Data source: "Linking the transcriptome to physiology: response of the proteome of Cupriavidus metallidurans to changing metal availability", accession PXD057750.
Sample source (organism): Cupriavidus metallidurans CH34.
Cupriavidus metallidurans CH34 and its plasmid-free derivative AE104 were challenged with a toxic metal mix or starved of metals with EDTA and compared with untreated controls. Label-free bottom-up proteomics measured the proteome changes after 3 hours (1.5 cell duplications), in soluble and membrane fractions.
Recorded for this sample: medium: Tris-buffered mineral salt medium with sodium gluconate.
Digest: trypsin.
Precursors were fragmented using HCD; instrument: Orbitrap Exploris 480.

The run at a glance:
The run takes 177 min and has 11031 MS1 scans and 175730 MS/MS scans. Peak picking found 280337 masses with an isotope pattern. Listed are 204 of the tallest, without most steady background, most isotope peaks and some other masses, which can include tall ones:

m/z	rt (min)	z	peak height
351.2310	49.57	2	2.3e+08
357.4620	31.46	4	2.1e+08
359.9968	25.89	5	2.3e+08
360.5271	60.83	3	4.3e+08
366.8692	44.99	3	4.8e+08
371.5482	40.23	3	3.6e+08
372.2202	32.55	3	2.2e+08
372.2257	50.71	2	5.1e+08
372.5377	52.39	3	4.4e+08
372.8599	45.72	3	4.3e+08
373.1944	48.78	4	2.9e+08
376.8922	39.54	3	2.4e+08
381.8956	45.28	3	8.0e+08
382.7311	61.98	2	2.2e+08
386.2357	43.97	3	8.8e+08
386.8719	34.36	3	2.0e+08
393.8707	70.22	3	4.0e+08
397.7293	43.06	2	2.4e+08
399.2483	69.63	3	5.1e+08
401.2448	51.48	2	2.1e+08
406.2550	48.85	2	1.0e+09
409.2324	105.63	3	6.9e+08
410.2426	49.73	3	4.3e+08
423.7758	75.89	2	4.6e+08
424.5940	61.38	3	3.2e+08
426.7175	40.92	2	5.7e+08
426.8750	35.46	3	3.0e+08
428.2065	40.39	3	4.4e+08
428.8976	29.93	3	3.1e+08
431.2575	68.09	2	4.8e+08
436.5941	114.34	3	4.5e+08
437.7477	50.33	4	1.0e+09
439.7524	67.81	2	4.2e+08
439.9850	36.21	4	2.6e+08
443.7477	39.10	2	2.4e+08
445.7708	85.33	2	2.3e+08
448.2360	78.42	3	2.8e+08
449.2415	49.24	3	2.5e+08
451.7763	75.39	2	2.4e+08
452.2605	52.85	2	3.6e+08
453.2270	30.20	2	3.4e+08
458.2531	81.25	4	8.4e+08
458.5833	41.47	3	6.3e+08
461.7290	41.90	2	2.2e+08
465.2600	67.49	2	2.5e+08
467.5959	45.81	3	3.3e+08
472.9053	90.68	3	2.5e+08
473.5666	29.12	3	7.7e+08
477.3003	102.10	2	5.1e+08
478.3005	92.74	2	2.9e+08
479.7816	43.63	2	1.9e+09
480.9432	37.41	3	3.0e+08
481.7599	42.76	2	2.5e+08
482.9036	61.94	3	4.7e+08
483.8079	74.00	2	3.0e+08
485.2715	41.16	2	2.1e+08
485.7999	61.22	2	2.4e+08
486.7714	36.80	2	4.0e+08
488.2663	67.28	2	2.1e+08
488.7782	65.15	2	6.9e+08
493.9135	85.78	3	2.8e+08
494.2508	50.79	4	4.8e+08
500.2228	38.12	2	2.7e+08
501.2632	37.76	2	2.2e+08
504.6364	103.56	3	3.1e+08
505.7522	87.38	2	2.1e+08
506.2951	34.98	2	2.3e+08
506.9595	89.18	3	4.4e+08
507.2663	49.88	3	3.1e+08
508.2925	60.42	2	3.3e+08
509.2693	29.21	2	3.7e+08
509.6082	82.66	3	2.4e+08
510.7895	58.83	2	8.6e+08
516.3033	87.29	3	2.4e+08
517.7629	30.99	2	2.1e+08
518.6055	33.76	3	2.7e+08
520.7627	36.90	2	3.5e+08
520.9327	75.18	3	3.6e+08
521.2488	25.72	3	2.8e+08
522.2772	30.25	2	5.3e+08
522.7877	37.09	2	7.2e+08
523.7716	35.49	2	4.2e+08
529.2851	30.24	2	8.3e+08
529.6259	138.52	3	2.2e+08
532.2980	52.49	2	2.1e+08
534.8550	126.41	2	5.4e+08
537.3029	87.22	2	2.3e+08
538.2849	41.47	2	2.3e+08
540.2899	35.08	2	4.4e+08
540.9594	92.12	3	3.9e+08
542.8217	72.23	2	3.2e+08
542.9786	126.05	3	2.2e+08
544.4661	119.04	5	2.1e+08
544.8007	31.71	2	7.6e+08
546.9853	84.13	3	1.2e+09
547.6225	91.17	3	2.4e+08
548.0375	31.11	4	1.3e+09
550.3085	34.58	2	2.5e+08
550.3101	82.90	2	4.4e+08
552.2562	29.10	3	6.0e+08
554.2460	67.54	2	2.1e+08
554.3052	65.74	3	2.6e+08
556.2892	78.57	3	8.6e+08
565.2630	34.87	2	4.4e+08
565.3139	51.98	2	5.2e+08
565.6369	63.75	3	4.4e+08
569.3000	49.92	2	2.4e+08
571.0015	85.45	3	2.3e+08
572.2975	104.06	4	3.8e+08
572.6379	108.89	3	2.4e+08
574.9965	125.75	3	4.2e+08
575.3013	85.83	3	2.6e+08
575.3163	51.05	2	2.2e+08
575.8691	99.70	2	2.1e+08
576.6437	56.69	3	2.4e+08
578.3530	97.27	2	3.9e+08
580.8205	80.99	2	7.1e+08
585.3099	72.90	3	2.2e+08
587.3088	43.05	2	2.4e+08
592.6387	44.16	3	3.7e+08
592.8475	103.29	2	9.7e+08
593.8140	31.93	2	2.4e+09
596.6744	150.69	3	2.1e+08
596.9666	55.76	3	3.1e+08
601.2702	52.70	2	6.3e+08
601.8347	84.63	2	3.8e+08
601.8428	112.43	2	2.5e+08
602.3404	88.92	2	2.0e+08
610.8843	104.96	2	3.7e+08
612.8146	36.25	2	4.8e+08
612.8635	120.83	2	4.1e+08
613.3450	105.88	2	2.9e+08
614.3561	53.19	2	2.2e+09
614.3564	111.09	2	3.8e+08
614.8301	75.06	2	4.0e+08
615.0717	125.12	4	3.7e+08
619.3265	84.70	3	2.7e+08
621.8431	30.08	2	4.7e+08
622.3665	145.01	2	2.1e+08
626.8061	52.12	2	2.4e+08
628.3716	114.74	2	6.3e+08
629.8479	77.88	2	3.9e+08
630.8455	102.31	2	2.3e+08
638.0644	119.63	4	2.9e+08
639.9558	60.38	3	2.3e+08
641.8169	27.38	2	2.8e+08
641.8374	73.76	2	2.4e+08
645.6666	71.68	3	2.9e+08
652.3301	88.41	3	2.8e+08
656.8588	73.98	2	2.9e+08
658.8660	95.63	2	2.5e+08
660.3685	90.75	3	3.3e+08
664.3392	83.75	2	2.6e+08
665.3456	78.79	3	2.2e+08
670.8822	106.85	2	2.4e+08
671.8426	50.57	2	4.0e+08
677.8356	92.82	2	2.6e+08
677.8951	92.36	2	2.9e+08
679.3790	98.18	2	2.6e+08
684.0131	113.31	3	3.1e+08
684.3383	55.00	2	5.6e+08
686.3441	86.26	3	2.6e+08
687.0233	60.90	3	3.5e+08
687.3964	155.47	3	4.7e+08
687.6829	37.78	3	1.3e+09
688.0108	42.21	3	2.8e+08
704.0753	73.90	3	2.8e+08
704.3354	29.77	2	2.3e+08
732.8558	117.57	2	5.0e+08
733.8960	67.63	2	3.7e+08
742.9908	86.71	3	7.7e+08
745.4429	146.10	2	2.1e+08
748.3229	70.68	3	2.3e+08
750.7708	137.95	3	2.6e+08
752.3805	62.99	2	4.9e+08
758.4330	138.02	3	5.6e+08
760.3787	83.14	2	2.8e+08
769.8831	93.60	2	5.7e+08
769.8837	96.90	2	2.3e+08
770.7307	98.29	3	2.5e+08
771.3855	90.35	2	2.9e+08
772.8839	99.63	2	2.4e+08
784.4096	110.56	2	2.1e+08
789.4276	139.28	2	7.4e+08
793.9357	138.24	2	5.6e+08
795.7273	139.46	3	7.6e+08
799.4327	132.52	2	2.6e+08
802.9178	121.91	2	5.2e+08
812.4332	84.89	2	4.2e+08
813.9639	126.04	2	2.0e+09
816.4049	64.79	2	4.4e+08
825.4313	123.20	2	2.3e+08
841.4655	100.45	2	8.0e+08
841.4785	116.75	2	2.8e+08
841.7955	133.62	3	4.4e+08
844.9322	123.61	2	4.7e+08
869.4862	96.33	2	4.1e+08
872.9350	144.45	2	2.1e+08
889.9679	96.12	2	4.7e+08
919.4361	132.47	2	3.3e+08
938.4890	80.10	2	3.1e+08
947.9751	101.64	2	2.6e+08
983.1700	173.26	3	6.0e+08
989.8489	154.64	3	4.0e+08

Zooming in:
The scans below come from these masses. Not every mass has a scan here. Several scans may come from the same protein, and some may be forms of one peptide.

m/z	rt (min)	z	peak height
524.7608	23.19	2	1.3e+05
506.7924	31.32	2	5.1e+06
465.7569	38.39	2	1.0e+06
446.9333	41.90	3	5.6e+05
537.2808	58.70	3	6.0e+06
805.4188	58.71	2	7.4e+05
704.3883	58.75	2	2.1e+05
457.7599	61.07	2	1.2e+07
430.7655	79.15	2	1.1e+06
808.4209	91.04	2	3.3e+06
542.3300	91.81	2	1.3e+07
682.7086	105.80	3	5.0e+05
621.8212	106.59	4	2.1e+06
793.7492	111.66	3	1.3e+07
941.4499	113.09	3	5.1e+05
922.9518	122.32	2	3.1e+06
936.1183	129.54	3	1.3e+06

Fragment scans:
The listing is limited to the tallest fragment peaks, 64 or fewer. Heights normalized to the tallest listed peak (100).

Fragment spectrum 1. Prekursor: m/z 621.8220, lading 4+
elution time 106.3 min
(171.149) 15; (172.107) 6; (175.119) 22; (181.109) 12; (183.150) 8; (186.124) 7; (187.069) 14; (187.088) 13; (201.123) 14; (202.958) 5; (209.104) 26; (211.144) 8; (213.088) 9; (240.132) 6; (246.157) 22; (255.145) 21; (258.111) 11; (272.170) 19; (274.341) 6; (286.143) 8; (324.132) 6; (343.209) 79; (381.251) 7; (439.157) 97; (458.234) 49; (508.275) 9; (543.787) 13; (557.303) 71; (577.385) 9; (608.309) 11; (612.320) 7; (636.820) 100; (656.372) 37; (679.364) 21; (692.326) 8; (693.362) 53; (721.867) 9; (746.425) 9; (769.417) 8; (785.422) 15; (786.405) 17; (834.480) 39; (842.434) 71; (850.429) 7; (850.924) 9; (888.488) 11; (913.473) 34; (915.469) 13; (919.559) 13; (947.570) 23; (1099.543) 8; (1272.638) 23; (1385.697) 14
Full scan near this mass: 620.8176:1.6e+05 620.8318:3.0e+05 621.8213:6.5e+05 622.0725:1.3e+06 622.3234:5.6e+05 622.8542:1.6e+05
Identified fragments: {"636.820": "b12++", "439.157": "b4", "343.209": "y3", "557.303": "y5", "842.434": "y8", "693.362": "b13++", "458.234": "y4", "656.372": "y6", "913.473": "y9", "209.104": "b2", "1272.638": "b12", "175.119": "y1", "255.145": "y2-NH3", "272.170": "y2", "786.405": "b14++", "785.422": "y7", "187.069": "internal AD", "543.787": "b10++", "181.109": "a2", "608.309": "b11++", "850.924": "b16++ 13C", "508.275": "b9++", "213.088": "internal DP", "577.385": "internal PRPII", "183.150": "internal PI-CO", "211.144": "internal PI", "1099.543": "y10", "850.429": "b16++", "324.132": "b3", "172.107": "y3++"}
Candidate sequences:
  HADDPRPIIAEGIWAGEVVDAPR	99%
Source protein: dITP/XTP pyrophosphatase (yggV, Q1LQ39)

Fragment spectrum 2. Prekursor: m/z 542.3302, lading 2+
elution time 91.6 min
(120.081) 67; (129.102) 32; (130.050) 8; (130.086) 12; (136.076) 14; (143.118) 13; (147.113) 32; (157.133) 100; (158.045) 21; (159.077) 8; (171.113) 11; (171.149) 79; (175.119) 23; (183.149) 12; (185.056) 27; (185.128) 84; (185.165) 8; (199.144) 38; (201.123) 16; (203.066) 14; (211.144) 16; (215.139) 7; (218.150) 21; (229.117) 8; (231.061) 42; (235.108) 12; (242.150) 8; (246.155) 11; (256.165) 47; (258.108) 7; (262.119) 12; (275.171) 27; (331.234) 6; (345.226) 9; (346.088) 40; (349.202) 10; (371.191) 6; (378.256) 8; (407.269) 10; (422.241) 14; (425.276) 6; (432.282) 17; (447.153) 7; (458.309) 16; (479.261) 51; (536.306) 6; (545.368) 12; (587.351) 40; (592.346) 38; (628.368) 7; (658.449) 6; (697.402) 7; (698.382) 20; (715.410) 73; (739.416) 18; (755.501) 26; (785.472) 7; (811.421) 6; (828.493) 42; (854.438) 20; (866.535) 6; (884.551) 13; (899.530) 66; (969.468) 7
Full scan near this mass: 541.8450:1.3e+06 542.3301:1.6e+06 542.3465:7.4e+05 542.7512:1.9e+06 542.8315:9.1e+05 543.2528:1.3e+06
Identified fragments: {"157.133": "a2", "185.128": "b2", "715.410": "y6", "899.530": "y8", "256.165": "b3", "828.493": "y7", "587.351": "y5", "175.119": "y1", "698.382": "y6-NH3", "458.309": "y4", "246.155": "y2", "349.202": "y6-H2O++", "345.226": "y3", "697.402": "y6-H2O", "371.191": "internal LQE"}
Candidate sequences:
  ALALQELVAR	99%
Source protein: dITP/XTP pyrophosphatase (yggV, Q1LQ39)
Probable co-eluting peptide: VVEPLITLAK (2+, m/z 541.84): y1 147.113, b2 199.144, y2 218.150, y3 331.234, y4 432.282, y5 545.368, y6 658.449, y7 755.501, y8 884.551

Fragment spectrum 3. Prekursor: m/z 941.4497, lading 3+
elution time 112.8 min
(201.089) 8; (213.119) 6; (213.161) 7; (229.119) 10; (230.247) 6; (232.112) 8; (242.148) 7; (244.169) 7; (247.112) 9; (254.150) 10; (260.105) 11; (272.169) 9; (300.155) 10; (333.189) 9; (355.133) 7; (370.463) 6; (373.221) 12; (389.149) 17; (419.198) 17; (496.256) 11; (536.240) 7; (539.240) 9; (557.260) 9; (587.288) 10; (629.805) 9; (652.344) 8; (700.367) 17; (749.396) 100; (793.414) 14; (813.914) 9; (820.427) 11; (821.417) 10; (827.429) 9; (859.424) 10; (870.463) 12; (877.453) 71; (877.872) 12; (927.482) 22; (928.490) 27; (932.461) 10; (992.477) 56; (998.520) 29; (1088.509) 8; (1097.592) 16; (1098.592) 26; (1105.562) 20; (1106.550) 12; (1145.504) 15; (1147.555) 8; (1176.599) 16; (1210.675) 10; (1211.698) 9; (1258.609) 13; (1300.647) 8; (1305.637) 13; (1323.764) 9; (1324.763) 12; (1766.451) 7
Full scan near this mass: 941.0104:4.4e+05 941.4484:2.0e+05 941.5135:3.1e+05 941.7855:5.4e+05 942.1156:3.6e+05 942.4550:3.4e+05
Identified fragments: {"749.396": "y7", "877.453": "y9", "992.477": "y10", "1105.562": "y11", "419.198": "b4", "700.367": "b7", "389.149": "internal C[Carbamidomethyl]VE", "1176.599": "y12", "1145.504": "b12", "1305.637": "y13", "1258.609": "b13", "496.256": "y4", "260.105": "internal C[Carbamidomethyl]V", "820.427": "y8", "300.155": "internal LAD", "587.288": "b6", "254.150": "b3-H2O", "229.119": "internal VE", "859.424": "y17-NH3++", "333.189": "y3", "652.344": "y6", "1088.509": "b11", "232.112": "internal C[Carbamidomethyl]V-CO", "244.169": "a3"}
Candidate sequences:
  LTGM[Oxidation]PALADDSGIC[Carbamidomethyl]VEALDGAPGVYSAR	99%
Source protein: dITP/XTP pyrophosphatase (yggV, Q1LQ39)
Probable co-eluting peptide: EAGAEVLLVAGPTALDTPR (2+, m/z 940.51): b2 201.089, y3 373.221, b6 557.260, y8 870.463, y11 1097.592, y12 1210.675, y13 1323.764

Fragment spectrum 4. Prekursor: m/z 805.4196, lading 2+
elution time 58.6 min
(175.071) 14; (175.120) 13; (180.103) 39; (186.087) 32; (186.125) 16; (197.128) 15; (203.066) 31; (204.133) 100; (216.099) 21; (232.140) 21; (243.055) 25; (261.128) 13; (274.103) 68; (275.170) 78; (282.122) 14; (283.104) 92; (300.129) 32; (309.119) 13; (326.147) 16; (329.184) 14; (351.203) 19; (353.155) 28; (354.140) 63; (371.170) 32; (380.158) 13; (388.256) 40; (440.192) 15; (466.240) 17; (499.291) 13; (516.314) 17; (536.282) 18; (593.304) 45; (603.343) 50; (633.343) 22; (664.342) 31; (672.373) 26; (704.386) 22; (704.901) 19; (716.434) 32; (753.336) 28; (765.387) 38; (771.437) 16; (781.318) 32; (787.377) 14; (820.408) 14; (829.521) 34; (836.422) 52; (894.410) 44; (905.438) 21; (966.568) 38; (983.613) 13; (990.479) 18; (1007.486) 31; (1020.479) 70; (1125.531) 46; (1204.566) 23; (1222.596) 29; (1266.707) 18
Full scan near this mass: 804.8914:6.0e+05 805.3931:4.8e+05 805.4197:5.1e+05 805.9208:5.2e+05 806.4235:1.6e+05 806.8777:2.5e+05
Identified fragments: {"204.133": "y2", "275.170": "y3", "274.103": "b3", "603.343": "y6", "894.410": "b9", "388.256": "y4", "966.568": "y9", "829.521": "y8", "716.434": "y7", "186.087": "internal AN", "300.129": "internal ANN", "781.318": "b8", "203.066": "b2", "1007.486": "b10", "1222.596": "b12", "1204.566": "b12-H2O", "633.343": "y12++", "704.386": "y14++", "216.099": "internal SQ", "516.314": "y5", "186.125": "y2-H2O", "175.071": "a2", "499.291": "y5-NH3"}
Candidate sequences:
  SDAANNAHLISQLAGK	99%
Source protein: dITP/XTP pyrophosphatase (yggV, Q1LQ39)

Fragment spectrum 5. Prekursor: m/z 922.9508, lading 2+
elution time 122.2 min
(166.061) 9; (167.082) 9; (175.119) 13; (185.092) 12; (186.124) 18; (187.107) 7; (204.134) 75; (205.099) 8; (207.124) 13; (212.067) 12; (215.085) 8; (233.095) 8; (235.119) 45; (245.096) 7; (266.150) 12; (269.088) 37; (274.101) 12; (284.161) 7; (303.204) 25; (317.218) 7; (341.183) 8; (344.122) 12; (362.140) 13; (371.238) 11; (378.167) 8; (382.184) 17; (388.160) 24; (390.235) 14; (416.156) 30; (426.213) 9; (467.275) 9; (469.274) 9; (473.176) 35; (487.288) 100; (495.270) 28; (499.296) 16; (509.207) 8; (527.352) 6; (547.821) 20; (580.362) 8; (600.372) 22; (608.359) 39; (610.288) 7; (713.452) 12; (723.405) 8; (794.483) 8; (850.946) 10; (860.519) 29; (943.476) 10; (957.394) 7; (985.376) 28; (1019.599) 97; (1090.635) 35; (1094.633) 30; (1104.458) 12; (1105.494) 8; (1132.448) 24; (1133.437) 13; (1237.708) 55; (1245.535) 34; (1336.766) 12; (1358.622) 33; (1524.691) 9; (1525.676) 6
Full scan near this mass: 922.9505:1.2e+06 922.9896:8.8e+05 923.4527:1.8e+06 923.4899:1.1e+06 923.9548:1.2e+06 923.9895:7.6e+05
Identified fragments: {"487.288": "y5", "204.134": "y2", "235.119": "internal PH", "608.359": "internal PHFLL", "269.088": "b4", "473.176": "b6", "1245.535": "b12", "1358.622": "b13", "416.156": "b5", "1094.633": "y10", "860.519": "y8", "985.376": "b10", "495.270": "internal PHFL", "303.204": "y3", "388.160": "a5", "1132.448": "b11", "600.372": "y6", "547.821": "y10++", "186.124": "y2-H2O", "499.296": "y9++", "390.235": "y4", "207.124": "internal PH-CO", "713.452": "y7", "266.150": "internal PSV-H2O", "185.092": "internal PS", "212.067": "b3", "1104.458": "a11", "167.082": "internal PS-H2O", "469.274": "y5-H2O", "1524.691": "b15-H2O", "341.183": "internal PSVG", "205.099": "internal GF", "284.161": "internal PSV", "187.107": "y2-NH3", "1525.676": "b15-NH3"}
Candidate sequences:
  GN[Ammonia-loss]GGFGYDPHFLLPSVGK	70%
  anything else	30%
Source protein: dITP/XTP pyrophosphatase (yggV, Q1LQ39), if the peptide is right

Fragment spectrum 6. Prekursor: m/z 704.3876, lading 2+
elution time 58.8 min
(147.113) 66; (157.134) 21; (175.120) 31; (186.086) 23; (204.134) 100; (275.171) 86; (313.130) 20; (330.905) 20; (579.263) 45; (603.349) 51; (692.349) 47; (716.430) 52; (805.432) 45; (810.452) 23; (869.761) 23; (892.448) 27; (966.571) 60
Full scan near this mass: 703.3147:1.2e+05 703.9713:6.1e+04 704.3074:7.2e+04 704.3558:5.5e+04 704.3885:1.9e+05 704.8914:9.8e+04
Against scan 4, the neutral mass is about 202.06 Da lighter. The peaks in common include that scan's y2, y3, y6, y7 and y9. Moved by the same mass: scan 4's b8 to 579.263 (b6 here), b9 to 692.349 (b7 here), b10 to 805.432 (b8 here).
Identified fragments: {"204.134": "y2", "275.171": "y3", "147.113": "y1", "966.571": "y9", "716.430": "y7", "603.349": "y6", "692.349": "b7", "579.263": "b6", "805.432": "b8", "186.086": "internal AN"}
Candidate sequences:
  AANNAHLISQLAGK	99%
Source protein: dITP/XTP pyrophosphatase (yggV, Q1LQ39)

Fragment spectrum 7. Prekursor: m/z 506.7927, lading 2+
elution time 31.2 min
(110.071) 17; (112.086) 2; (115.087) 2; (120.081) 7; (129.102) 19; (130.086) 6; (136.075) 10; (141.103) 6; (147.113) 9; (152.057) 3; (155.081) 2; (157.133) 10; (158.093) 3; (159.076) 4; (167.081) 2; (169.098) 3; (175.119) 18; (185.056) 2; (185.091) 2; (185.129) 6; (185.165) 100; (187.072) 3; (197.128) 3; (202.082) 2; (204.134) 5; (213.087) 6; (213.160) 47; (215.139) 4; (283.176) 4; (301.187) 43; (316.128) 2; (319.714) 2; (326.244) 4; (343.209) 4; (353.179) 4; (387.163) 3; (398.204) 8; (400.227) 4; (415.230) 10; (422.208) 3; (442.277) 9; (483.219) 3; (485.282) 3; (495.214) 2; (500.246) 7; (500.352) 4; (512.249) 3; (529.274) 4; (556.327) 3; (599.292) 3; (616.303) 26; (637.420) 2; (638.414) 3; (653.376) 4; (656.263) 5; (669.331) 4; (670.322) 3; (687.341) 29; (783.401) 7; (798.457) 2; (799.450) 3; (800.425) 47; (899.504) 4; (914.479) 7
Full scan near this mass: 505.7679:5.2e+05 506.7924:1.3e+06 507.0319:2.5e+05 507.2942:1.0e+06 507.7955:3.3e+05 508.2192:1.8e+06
Identified fragments: {"185.165": "a2", "213.160": "b2", "800.425": "y8", "301.187": "y3", "687.341": "y7", "616.303": "y6", "129.102": "y1-H2O", "157.133": "internal LA-CO", "415.230": "y4", "147.113": "y1", "398.204": "y4-NH3", "783.401": "y8-NH3", "185.129": "internal LA", "130.086": "y1-NH3", "204.134": "y2", "669.331": "y7-H2O", "283.176": "y3-H2O", "529.274": "y5", "159.076": "internal AS", "326.244": "b3", "387.163": "internal ASNN", "512.249": "y5-NH3", "670.322": "y7-NH3", "316.128": "internal SNN", "155.081": "internal PG", "202.082": "internal SN"}
Candidate sequences:
  LVLASNNPGK	99%
Source protein: dITP/XTP pyrophosphatase (yggV, Q1LQ39)

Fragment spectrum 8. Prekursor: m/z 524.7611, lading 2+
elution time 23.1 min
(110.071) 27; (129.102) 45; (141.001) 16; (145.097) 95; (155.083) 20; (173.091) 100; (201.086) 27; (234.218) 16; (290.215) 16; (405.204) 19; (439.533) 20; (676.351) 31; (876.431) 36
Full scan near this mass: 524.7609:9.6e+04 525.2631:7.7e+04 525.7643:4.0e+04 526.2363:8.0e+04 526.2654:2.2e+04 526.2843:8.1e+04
Identified fragments: {"173.091": "b2", "145.097": "a2", "129.102": "y1-H2O", "876.431": "y8", "676.351": "y6", "201.086": "internal AE", "155.083": "b2-H2O", "405.204": "y3"}
Candidate sequences:
  TAAELSAEEK	80%
  anything else	20%
Source protein: dITP/XTP pyrophosphatase (yggV, Q1LQ39), if the peptide is right

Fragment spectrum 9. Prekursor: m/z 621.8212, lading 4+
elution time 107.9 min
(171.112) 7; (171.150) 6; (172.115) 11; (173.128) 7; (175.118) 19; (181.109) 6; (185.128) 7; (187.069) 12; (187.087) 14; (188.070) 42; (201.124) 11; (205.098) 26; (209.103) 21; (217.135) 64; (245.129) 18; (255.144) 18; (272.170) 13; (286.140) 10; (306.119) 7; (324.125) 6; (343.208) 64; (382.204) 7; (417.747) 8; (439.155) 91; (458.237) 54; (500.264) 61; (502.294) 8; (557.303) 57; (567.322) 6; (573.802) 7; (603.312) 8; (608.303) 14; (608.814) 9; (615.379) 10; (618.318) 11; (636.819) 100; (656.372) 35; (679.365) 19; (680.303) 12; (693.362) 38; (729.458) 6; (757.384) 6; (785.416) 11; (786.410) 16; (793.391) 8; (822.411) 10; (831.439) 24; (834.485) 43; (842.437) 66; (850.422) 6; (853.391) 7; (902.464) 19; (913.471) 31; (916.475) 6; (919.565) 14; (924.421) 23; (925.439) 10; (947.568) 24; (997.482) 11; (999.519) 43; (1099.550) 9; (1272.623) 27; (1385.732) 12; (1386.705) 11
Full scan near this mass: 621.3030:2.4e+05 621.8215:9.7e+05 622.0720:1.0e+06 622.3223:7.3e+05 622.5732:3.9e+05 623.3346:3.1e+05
The same precursor as scan 1, but 2 min later. Recurring here: scan 1's y3, y4, y5, y6, y7, y8, y9 and y10.
Identified fragments: {"636.819": "b12++", "439.155": "b4", "842.437": "y8", "343.208": "y3", "557.303": "y5", "458.237": "y4", "693.362": "b13++", "656.372": "y6", "913.471": "y9", "1272.623": "b12", "209.103": "b2", "175.118": "y1", "255.144": "y2-NH3", "786.410": "b14++", "608.303": "b11++", "272.170": "y2", "1385.732": "b13", "785.416": "y7", "286.140": "internal GEV", "1099.550": "y10", "185.128": "internal IA", "306.119": "b3-H2O", "171.112": "internal GI", "324.125": "b3", "850.422": "b16++", "181.109": "a2"}
Candidate sequences:
  HADDPRPIIAEGIWAGEVVDAPR	99%
Source protein: dITP/XTP pyrophosphatase (yggV, Q1LQ39)

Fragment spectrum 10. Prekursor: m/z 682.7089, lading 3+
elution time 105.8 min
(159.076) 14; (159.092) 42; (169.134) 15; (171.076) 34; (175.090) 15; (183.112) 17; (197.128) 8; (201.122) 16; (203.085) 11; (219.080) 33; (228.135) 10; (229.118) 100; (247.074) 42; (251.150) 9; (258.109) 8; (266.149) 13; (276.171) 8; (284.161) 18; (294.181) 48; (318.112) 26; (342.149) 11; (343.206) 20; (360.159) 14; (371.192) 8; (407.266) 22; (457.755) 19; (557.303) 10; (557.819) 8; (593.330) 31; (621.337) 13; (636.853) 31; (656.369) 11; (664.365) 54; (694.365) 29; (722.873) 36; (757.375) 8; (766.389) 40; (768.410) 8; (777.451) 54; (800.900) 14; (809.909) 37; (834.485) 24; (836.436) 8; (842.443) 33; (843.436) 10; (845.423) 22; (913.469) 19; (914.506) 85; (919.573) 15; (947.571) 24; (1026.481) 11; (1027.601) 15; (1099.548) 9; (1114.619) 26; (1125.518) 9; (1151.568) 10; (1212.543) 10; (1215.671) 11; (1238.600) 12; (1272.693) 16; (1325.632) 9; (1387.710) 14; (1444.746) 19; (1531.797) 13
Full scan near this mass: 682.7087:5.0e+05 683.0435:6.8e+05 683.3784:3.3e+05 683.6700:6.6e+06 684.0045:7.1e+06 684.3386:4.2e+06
Compared with scan 9, the neutral mass is about 438.15 Da lighter. The peaks in common include that scan's y3, y5, y6, y8, y9 and y10. Moved by the same mass: scan 9's b12 to 834.485 (b8 here), b13 to 947.571 (b9 here).
Identified fragments: {"777.451": "b7", "159.092": "immonium W", "842.443": "y8", "947.571": "b9", "834.485": "b8", "343.206": "y3", "913.469": "y9", "919.573": "a9", "656.369": "y6", "557.303": "y5", "1099.548": "y10"}
Candidate sequences:
  PRPIIAEGIWAGEVVDAPR	90%
Source protein: dITP/XTP pyrophosphatase (yggV, Q1LQ39)

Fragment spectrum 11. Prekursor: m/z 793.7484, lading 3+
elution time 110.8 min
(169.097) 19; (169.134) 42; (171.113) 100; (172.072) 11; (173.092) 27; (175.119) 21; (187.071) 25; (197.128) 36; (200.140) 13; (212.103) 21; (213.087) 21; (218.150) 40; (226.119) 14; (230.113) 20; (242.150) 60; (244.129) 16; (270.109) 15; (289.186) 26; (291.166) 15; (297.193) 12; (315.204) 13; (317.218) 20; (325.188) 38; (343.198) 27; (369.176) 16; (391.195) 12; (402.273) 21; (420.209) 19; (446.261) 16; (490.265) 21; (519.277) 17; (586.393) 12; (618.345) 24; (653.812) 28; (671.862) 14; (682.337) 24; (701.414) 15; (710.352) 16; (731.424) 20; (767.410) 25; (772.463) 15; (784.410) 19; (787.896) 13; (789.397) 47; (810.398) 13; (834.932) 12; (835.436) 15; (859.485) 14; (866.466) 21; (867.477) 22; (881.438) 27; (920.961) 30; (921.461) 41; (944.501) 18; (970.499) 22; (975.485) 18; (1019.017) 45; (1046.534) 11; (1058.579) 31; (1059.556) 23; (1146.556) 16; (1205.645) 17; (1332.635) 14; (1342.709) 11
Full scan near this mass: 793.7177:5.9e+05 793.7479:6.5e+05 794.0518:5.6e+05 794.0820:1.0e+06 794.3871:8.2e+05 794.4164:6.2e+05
Identified fragments: {"171.113": "b2", "242.150": "b3", "1019.017": "y19++", "169.134": "internal PV-CO", "921.461": "y17++ 13C", "218.150": "y2", "325.188": "b4-H2O", "197.128": "internal PV", "1058.579": "y10", "920.961": "y17++", "881.438": "b17++", "343.198": "b4", "173.092": "internal AT", "618.345": "y6", "970.499": "y18++", "212.103": "internal GAT-H2O", "317.218": "y3", "230.113": "internal GAT", "731.424": "y7", "784.410": "y14++", "1205.645": "y11", "369.176": "internal PVGD", "446.261": "y4", "835.436": "y15++ 13C", "671.862": "y12++", "226.119": "internal PQ", "859.485": "y8", "200.140": "y2-H2O", "315.204": "a4", "834.932": "y15++", "1342.709": "y12"}
Candidate sequences:
  LGATPVGDTPQHFAQQIATEVAK	99%
Source protein: Extra-cytoplasmic Solute Receptor (bug, Q1LPQ8)
Probable co-eluting peptide: KDVFPAMWAGESDGDADAIIAAK (3+, m/z 793.38): b2 244.129, y3 289.186, y4 402.273, b4 490.265, y6 586.393, y7 701.414, b7 789.397, y10 944.501, y12 1146.556, y14 1332.635

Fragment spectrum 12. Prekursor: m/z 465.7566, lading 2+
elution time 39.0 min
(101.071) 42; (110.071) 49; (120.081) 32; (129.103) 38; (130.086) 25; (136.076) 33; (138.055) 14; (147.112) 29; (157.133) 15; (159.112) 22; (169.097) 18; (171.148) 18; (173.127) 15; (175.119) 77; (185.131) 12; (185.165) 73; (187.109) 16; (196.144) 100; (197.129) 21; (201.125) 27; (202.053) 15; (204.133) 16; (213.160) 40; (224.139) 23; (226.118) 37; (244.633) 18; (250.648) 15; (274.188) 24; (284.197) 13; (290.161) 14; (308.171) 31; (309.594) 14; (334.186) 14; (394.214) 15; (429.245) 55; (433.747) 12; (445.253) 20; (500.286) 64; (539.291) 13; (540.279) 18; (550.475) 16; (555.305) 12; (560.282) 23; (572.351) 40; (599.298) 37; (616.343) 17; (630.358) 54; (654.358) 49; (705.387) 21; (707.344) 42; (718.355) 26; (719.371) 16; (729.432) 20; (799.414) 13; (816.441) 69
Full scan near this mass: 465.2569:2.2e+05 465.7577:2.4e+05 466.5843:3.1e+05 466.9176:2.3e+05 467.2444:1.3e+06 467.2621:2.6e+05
Identified fragments: {"175.119": "y1", "185.165": "a2", "500.286": "y4", "654.358": "y6-CH4SO", "213.160": "b2", "718.355": "y6", "274.188": "y2", "250.648": "y4++", "284.197": "b3"}
Candidate sequences:
  VLAM[Oxidation]PEVR	95%
Source protein: Extra-cytoplasmic Solute Receptor (bug, Q1LPQ8)

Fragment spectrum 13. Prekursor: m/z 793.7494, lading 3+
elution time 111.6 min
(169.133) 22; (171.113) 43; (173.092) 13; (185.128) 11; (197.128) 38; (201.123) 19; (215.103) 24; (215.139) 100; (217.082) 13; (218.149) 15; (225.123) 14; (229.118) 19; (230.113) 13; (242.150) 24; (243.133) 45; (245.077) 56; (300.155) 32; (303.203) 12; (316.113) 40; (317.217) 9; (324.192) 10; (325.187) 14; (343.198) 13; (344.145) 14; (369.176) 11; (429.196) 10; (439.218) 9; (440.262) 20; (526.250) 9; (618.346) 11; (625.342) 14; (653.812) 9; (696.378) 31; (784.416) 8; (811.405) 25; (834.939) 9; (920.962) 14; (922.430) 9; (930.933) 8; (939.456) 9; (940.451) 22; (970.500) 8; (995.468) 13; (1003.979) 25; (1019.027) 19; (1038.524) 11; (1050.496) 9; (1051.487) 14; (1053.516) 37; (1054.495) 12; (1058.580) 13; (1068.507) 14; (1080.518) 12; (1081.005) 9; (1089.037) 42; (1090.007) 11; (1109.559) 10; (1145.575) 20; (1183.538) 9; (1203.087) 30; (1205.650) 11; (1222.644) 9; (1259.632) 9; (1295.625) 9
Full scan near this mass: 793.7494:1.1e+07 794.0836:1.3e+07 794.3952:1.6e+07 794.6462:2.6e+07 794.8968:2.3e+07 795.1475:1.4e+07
The same precursor as scan 11. The peaks in common include that scan's y6, y10, y11, y14++, y15++, y17++, y18++ and y19++.
Identified fragments: {"171.113": "b2", "242.150": "b3", "201.123": "y2-NH3", "1019.027": "y19++", "218.149": "y2", "325.187": "b4-H2O", "920.962": "y17++", "1058.580": "y10", "343.198": "b4", "618.346": "y6", "1205.650": "y11", "834.939": "y15++", "317.217": "y3", "970.500": "y18++", "784.416": "y14++"}
Candidate sequences:
  LGATPVGDTPQHFAQQIATEVAK	99%
Source protein: Extra-cytoplasmic Solute Receptor (bug, Q1LPQ8)
Probable co-eluting peptide: ELVDEALDLAVQERPELADQEDAGQHGVK (4+, m/z 794.39): b2 243.133, y3 303.203, y4 440.262, y6 625.342, y7 696.378, y8 811.405, y9 940.451, y10 1068.507, y11 1183.538

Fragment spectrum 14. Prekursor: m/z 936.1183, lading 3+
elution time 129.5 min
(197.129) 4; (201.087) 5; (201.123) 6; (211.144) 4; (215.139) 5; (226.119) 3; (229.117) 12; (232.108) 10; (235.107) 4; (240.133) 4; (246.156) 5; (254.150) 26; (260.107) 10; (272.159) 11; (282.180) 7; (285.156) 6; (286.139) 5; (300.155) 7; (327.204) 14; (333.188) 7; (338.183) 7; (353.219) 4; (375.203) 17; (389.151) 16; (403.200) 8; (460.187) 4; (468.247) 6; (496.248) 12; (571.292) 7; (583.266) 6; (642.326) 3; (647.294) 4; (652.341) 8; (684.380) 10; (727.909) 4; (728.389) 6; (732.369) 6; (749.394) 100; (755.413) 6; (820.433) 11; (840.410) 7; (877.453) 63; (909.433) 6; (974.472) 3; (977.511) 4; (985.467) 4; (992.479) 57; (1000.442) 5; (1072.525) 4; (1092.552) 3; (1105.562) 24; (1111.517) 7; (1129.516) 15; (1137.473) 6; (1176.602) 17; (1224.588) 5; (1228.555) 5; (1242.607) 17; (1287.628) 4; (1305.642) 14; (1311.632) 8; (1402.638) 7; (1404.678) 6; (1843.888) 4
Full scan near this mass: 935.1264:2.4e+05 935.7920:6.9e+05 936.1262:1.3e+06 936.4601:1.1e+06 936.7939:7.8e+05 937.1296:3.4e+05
Against scan 3, this peptide measures about 15.99 Da lighter. The peaks in common include that scan's y6, y7, y8, y9, y10, y11, y12 and y13. Moved by the same mass: scan 3's b4 to 403.200, b6 to 571.292, b7 to 684.380, b12 to 1129.516, b13 to 1242.607.
Identified fragments: {"749.394": "y7", "877.453": "y9", "992.479": "y10", "254.150": "b3-H2O", "1105.562": "y11", "1242.607": "b13", "375.203": "y7++", "1176.602": "y12", "389.151": "internal C[Carbamidomethyl]VE", "1129.516": "b12", "1305.642": "y13", "229.117": "internal VE", "496.248": "y4", "820.433": "y8", "272.159": "b3", "260.107": "internal C[Carbamidomethyl]V", "684.380": "b7", "403.200": "b4", "652.341": "y6", "571.292": "b6", "1402.638": "b14", "300.155": "internal LAD", "282.180": "internal PAL", "333.188": "y3", "1111.517": "b12-H2O", "732.369": "y7-NH3", "755.413": "b8", "201.123": "internal VE-CO", "468.247": "internal PALAD", "1224.588": "b13-H2O", "215.139": "b2", "286.139": "internal LDG", "201.087": "internal EA", "246.156": "y2", "460.187": "internal C[Carbamidomethyl]VEA", "1287.628": "y13-H2O", "197.129": "b2-H2O", "985.467": "b10", "353.219": "internal PALA", "226.119": "internal GAP", "974.472": "y10-H2O"}
Candidate sequences:
  LTGMPALADDSGIC[Carbamidomethyl]VEALDGAPGVYSAR	99%
Source protein: dITP/XTP pyrophosphatase (yggV, Q1LQ39)

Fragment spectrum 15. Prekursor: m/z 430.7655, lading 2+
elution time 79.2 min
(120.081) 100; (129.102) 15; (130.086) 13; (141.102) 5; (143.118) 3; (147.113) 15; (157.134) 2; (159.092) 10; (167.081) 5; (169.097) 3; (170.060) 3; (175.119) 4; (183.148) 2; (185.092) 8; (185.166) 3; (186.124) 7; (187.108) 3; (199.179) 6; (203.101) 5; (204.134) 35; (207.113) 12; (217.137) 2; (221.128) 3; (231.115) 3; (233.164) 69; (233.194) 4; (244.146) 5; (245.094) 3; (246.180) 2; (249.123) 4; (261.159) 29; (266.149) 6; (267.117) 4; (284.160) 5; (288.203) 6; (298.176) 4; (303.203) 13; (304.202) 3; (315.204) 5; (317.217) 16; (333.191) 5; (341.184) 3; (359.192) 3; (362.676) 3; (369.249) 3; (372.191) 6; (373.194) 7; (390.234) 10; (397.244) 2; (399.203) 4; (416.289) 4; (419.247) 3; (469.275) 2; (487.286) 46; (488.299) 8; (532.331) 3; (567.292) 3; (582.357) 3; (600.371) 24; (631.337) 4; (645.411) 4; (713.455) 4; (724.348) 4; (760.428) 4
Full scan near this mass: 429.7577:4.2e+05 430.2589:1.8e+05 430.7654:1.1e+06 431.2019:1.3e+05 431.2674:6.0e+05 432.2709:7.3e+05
Identified fragments: {"120.081": "immonium F", "233.164": "a2", "487.286": "y5", "204.134": "y2", "261.159": "b2", "600.371": "y6", "129.102": "y1-H2O", "147.113": "y1", "130.086": "y1-NH3", "303.203": "y3", "390.234": "y4", "185.092": "internal PS", "186.124": "y2-H2O", "266.149": "internal PSV-H2O", "167.081": "internal PS-H2O", "284.160": "internal PSV", "244.146": "y5++", "713.455": "y7", "298.176": "internal LPS", "582.357": "y6-H2O", "341.184": "internal PSVG", "187.108": "y2-NH3", "469.275": "y5-H2O", "397.244": "internal LPSV"}
Candidate sequences:
  FLLPSVGK	99%
Source protein: dITP/XTP pyrophosphatase (yggV, Q1LQ39)

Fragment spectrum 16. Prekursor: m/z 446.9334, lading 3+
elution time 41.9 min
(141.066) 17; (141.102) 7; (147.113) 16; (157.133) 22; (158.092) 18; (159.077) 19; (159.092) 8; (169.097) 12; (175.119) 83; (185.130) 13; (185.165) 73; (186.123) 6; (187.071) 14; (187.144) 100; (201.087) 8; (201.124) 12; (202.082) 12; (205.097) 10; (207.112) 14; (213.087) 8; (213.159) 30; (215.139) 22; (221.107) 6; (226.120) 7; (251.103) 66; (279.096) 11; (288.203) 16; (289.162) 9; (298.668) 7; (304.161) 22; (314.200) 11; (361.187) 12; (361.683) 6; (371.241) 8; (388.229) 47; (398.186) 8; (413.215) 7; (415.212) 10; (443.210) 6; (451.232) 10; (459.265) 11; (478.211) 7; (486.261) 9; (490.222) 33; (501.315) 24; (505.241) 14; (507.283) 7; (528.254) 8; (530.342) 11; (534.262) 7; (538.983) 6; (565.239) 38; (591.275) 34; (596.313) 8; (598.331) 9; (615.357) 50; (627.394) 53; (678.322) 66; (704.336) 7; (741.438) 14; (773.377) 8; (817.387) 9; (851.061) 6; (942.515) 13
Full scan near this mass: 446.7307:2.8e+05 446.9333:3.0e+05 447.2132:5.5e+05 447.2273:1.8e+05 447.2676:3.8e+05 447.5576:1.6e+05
Compared with scan 7, this peptide measures about 326.21 Da heavier. The peaks in common include that scan's b2. Moved by the same mass: that scan's y2 to 530.342 (y4 here), y3 to 627.394 (y5 here), y4 to 741.438 (y6 here), y6 to 942.515 (y8 here).
Identified fragments: {"175.119": "y1", "185.165": "a2", "627.394": "y5", "213.159": "b2", "158.092": "y1-NH3", "288.203": "y2", "741.438": "y6", "942.515": "y8", "314.200": "y5++", "530.342": "y4", "507.283": "y9++"}
Candidate sequences:
  LVLASNNPGK[Carbamidomethyl]LR	75%
  anything else	25%
Source protein: dITP/XTP pyrophosphatase (yggV, Q1LQ39), if the peptide is right

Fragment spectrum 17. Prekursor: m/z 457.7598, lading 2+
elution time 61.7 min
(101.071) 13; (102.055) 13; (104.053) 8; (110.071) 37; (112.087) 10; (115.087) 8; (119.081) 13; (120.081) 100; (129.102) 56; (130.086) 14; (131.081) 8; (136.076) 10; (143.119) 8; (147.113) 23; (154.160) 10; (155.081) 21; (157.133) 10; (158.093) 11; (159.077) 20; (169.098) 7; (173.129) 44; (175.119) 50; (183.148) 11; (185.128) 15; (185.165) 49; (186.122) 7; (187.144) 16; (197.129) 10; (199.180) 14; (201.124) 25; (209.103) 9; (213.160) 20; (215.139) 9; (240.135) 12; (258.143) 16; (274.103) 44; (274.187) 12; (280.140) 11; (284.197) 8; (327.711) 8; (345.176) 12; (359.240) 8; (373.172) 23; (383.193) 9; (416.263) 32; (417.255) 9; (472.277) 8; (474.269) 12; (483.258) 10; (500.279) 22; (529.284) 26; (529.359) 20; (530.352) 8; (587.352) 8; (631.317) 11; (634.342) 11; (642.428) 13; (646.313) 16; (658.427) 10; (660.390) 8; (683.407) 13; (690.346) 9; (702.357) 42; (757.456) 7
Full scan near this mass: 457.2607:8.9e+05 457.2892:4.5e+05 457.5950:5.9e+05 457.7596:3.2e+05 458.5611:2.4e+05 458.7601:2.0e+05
Against scan 12, the neutral mass is about 15.99 Da lighter. The peaks in common include scan 12's b2, b3, y1, y2 and y4. Shifted by that mass: that scan's y6 to 702.357.
Identified fragments: {"175.119": "y1", "185.165": "a2", "702.357": "y6", "500.279": "y4", "213.160": "b2", "102.055": "immonium E", "274.187": "y2", "631.317": "y5", "158.093": "y1-NH3", "483.258": "y4-NH3", "112.087": "immonium R-NH3", "284.197": "b3", "104.053": "immonium M"}
Candidate sequences:
  VLAMPEVR	95%
Source protein: Extra-cytoplasmic Solute Receptor (bug, Q1LPQ8)

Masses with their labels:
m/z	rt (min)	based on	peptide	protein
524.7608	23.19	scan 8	TAAELSAEEK (uncertain)	yggV, if the peptide is right
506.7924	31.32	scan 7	LVLASNNPGK	yggV
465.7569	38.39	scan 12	VLAM[Oxidation]PEVR	bug
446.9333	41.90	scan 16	LVLASNNPGK[Carbamidomethyl]LR (uncertain)	yggV, if the peptide is right
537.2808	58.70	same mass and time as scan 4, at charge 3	SDAANNAHLISQLAGK	yggV
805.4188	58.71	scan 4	SDAANNAHLISQLAGK	yggV
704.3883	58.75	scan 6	AANNAHLISQLAGK	yggV
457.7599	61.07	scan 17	VLAMPEVR	bug
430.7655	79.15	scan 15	FLLPSVGK	yggV
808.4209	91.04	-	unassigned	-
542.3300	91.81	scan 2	ALALQELVAR	yggV
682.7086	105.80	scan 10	PRPIIAEGIWAGEVVDAPR	yggV
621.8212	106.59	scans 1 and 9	HADDPRPIIAEGIWAGEVVDAPR	yggV
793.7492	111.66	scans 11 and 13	LGATPVGDTPQHFAQQIATEVAK	bug
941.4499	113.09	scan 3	LTGM[Oxidation]PALADDSGIC[Carbamidomethyl]VEALDGAPGVYSAR	yggV
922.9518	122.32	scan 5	GN[Ammonia-loss]GGFGYDPHFLLPSVGK (uncertain)	yggV, if the peptide is right
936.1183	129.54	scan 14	LTGMPALADDSGIC[Carbamidomethyl]VEALDGAPGVYSAR	yggV

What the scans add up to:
- Scans 1, 2, 3, 4, 6, 7, 9, 10, 14 and 15: 8 peptides of dITP/XTP pyrophosphatase (yggV, Q1LQ39). These scans cover residues 4-13, 60-87, 97-112, 128-150, 161-168 and 185-194 of its 204 residues. Scans 5, 8 and 16 may belong here too.
- Scans 11, 12, 13 and 17: 2 peptides of Extra-cytoplasmic Solute Receptor (bug, Q1LPQ8). These scans cover residues 280-287 and 293-315 of its 328 residues.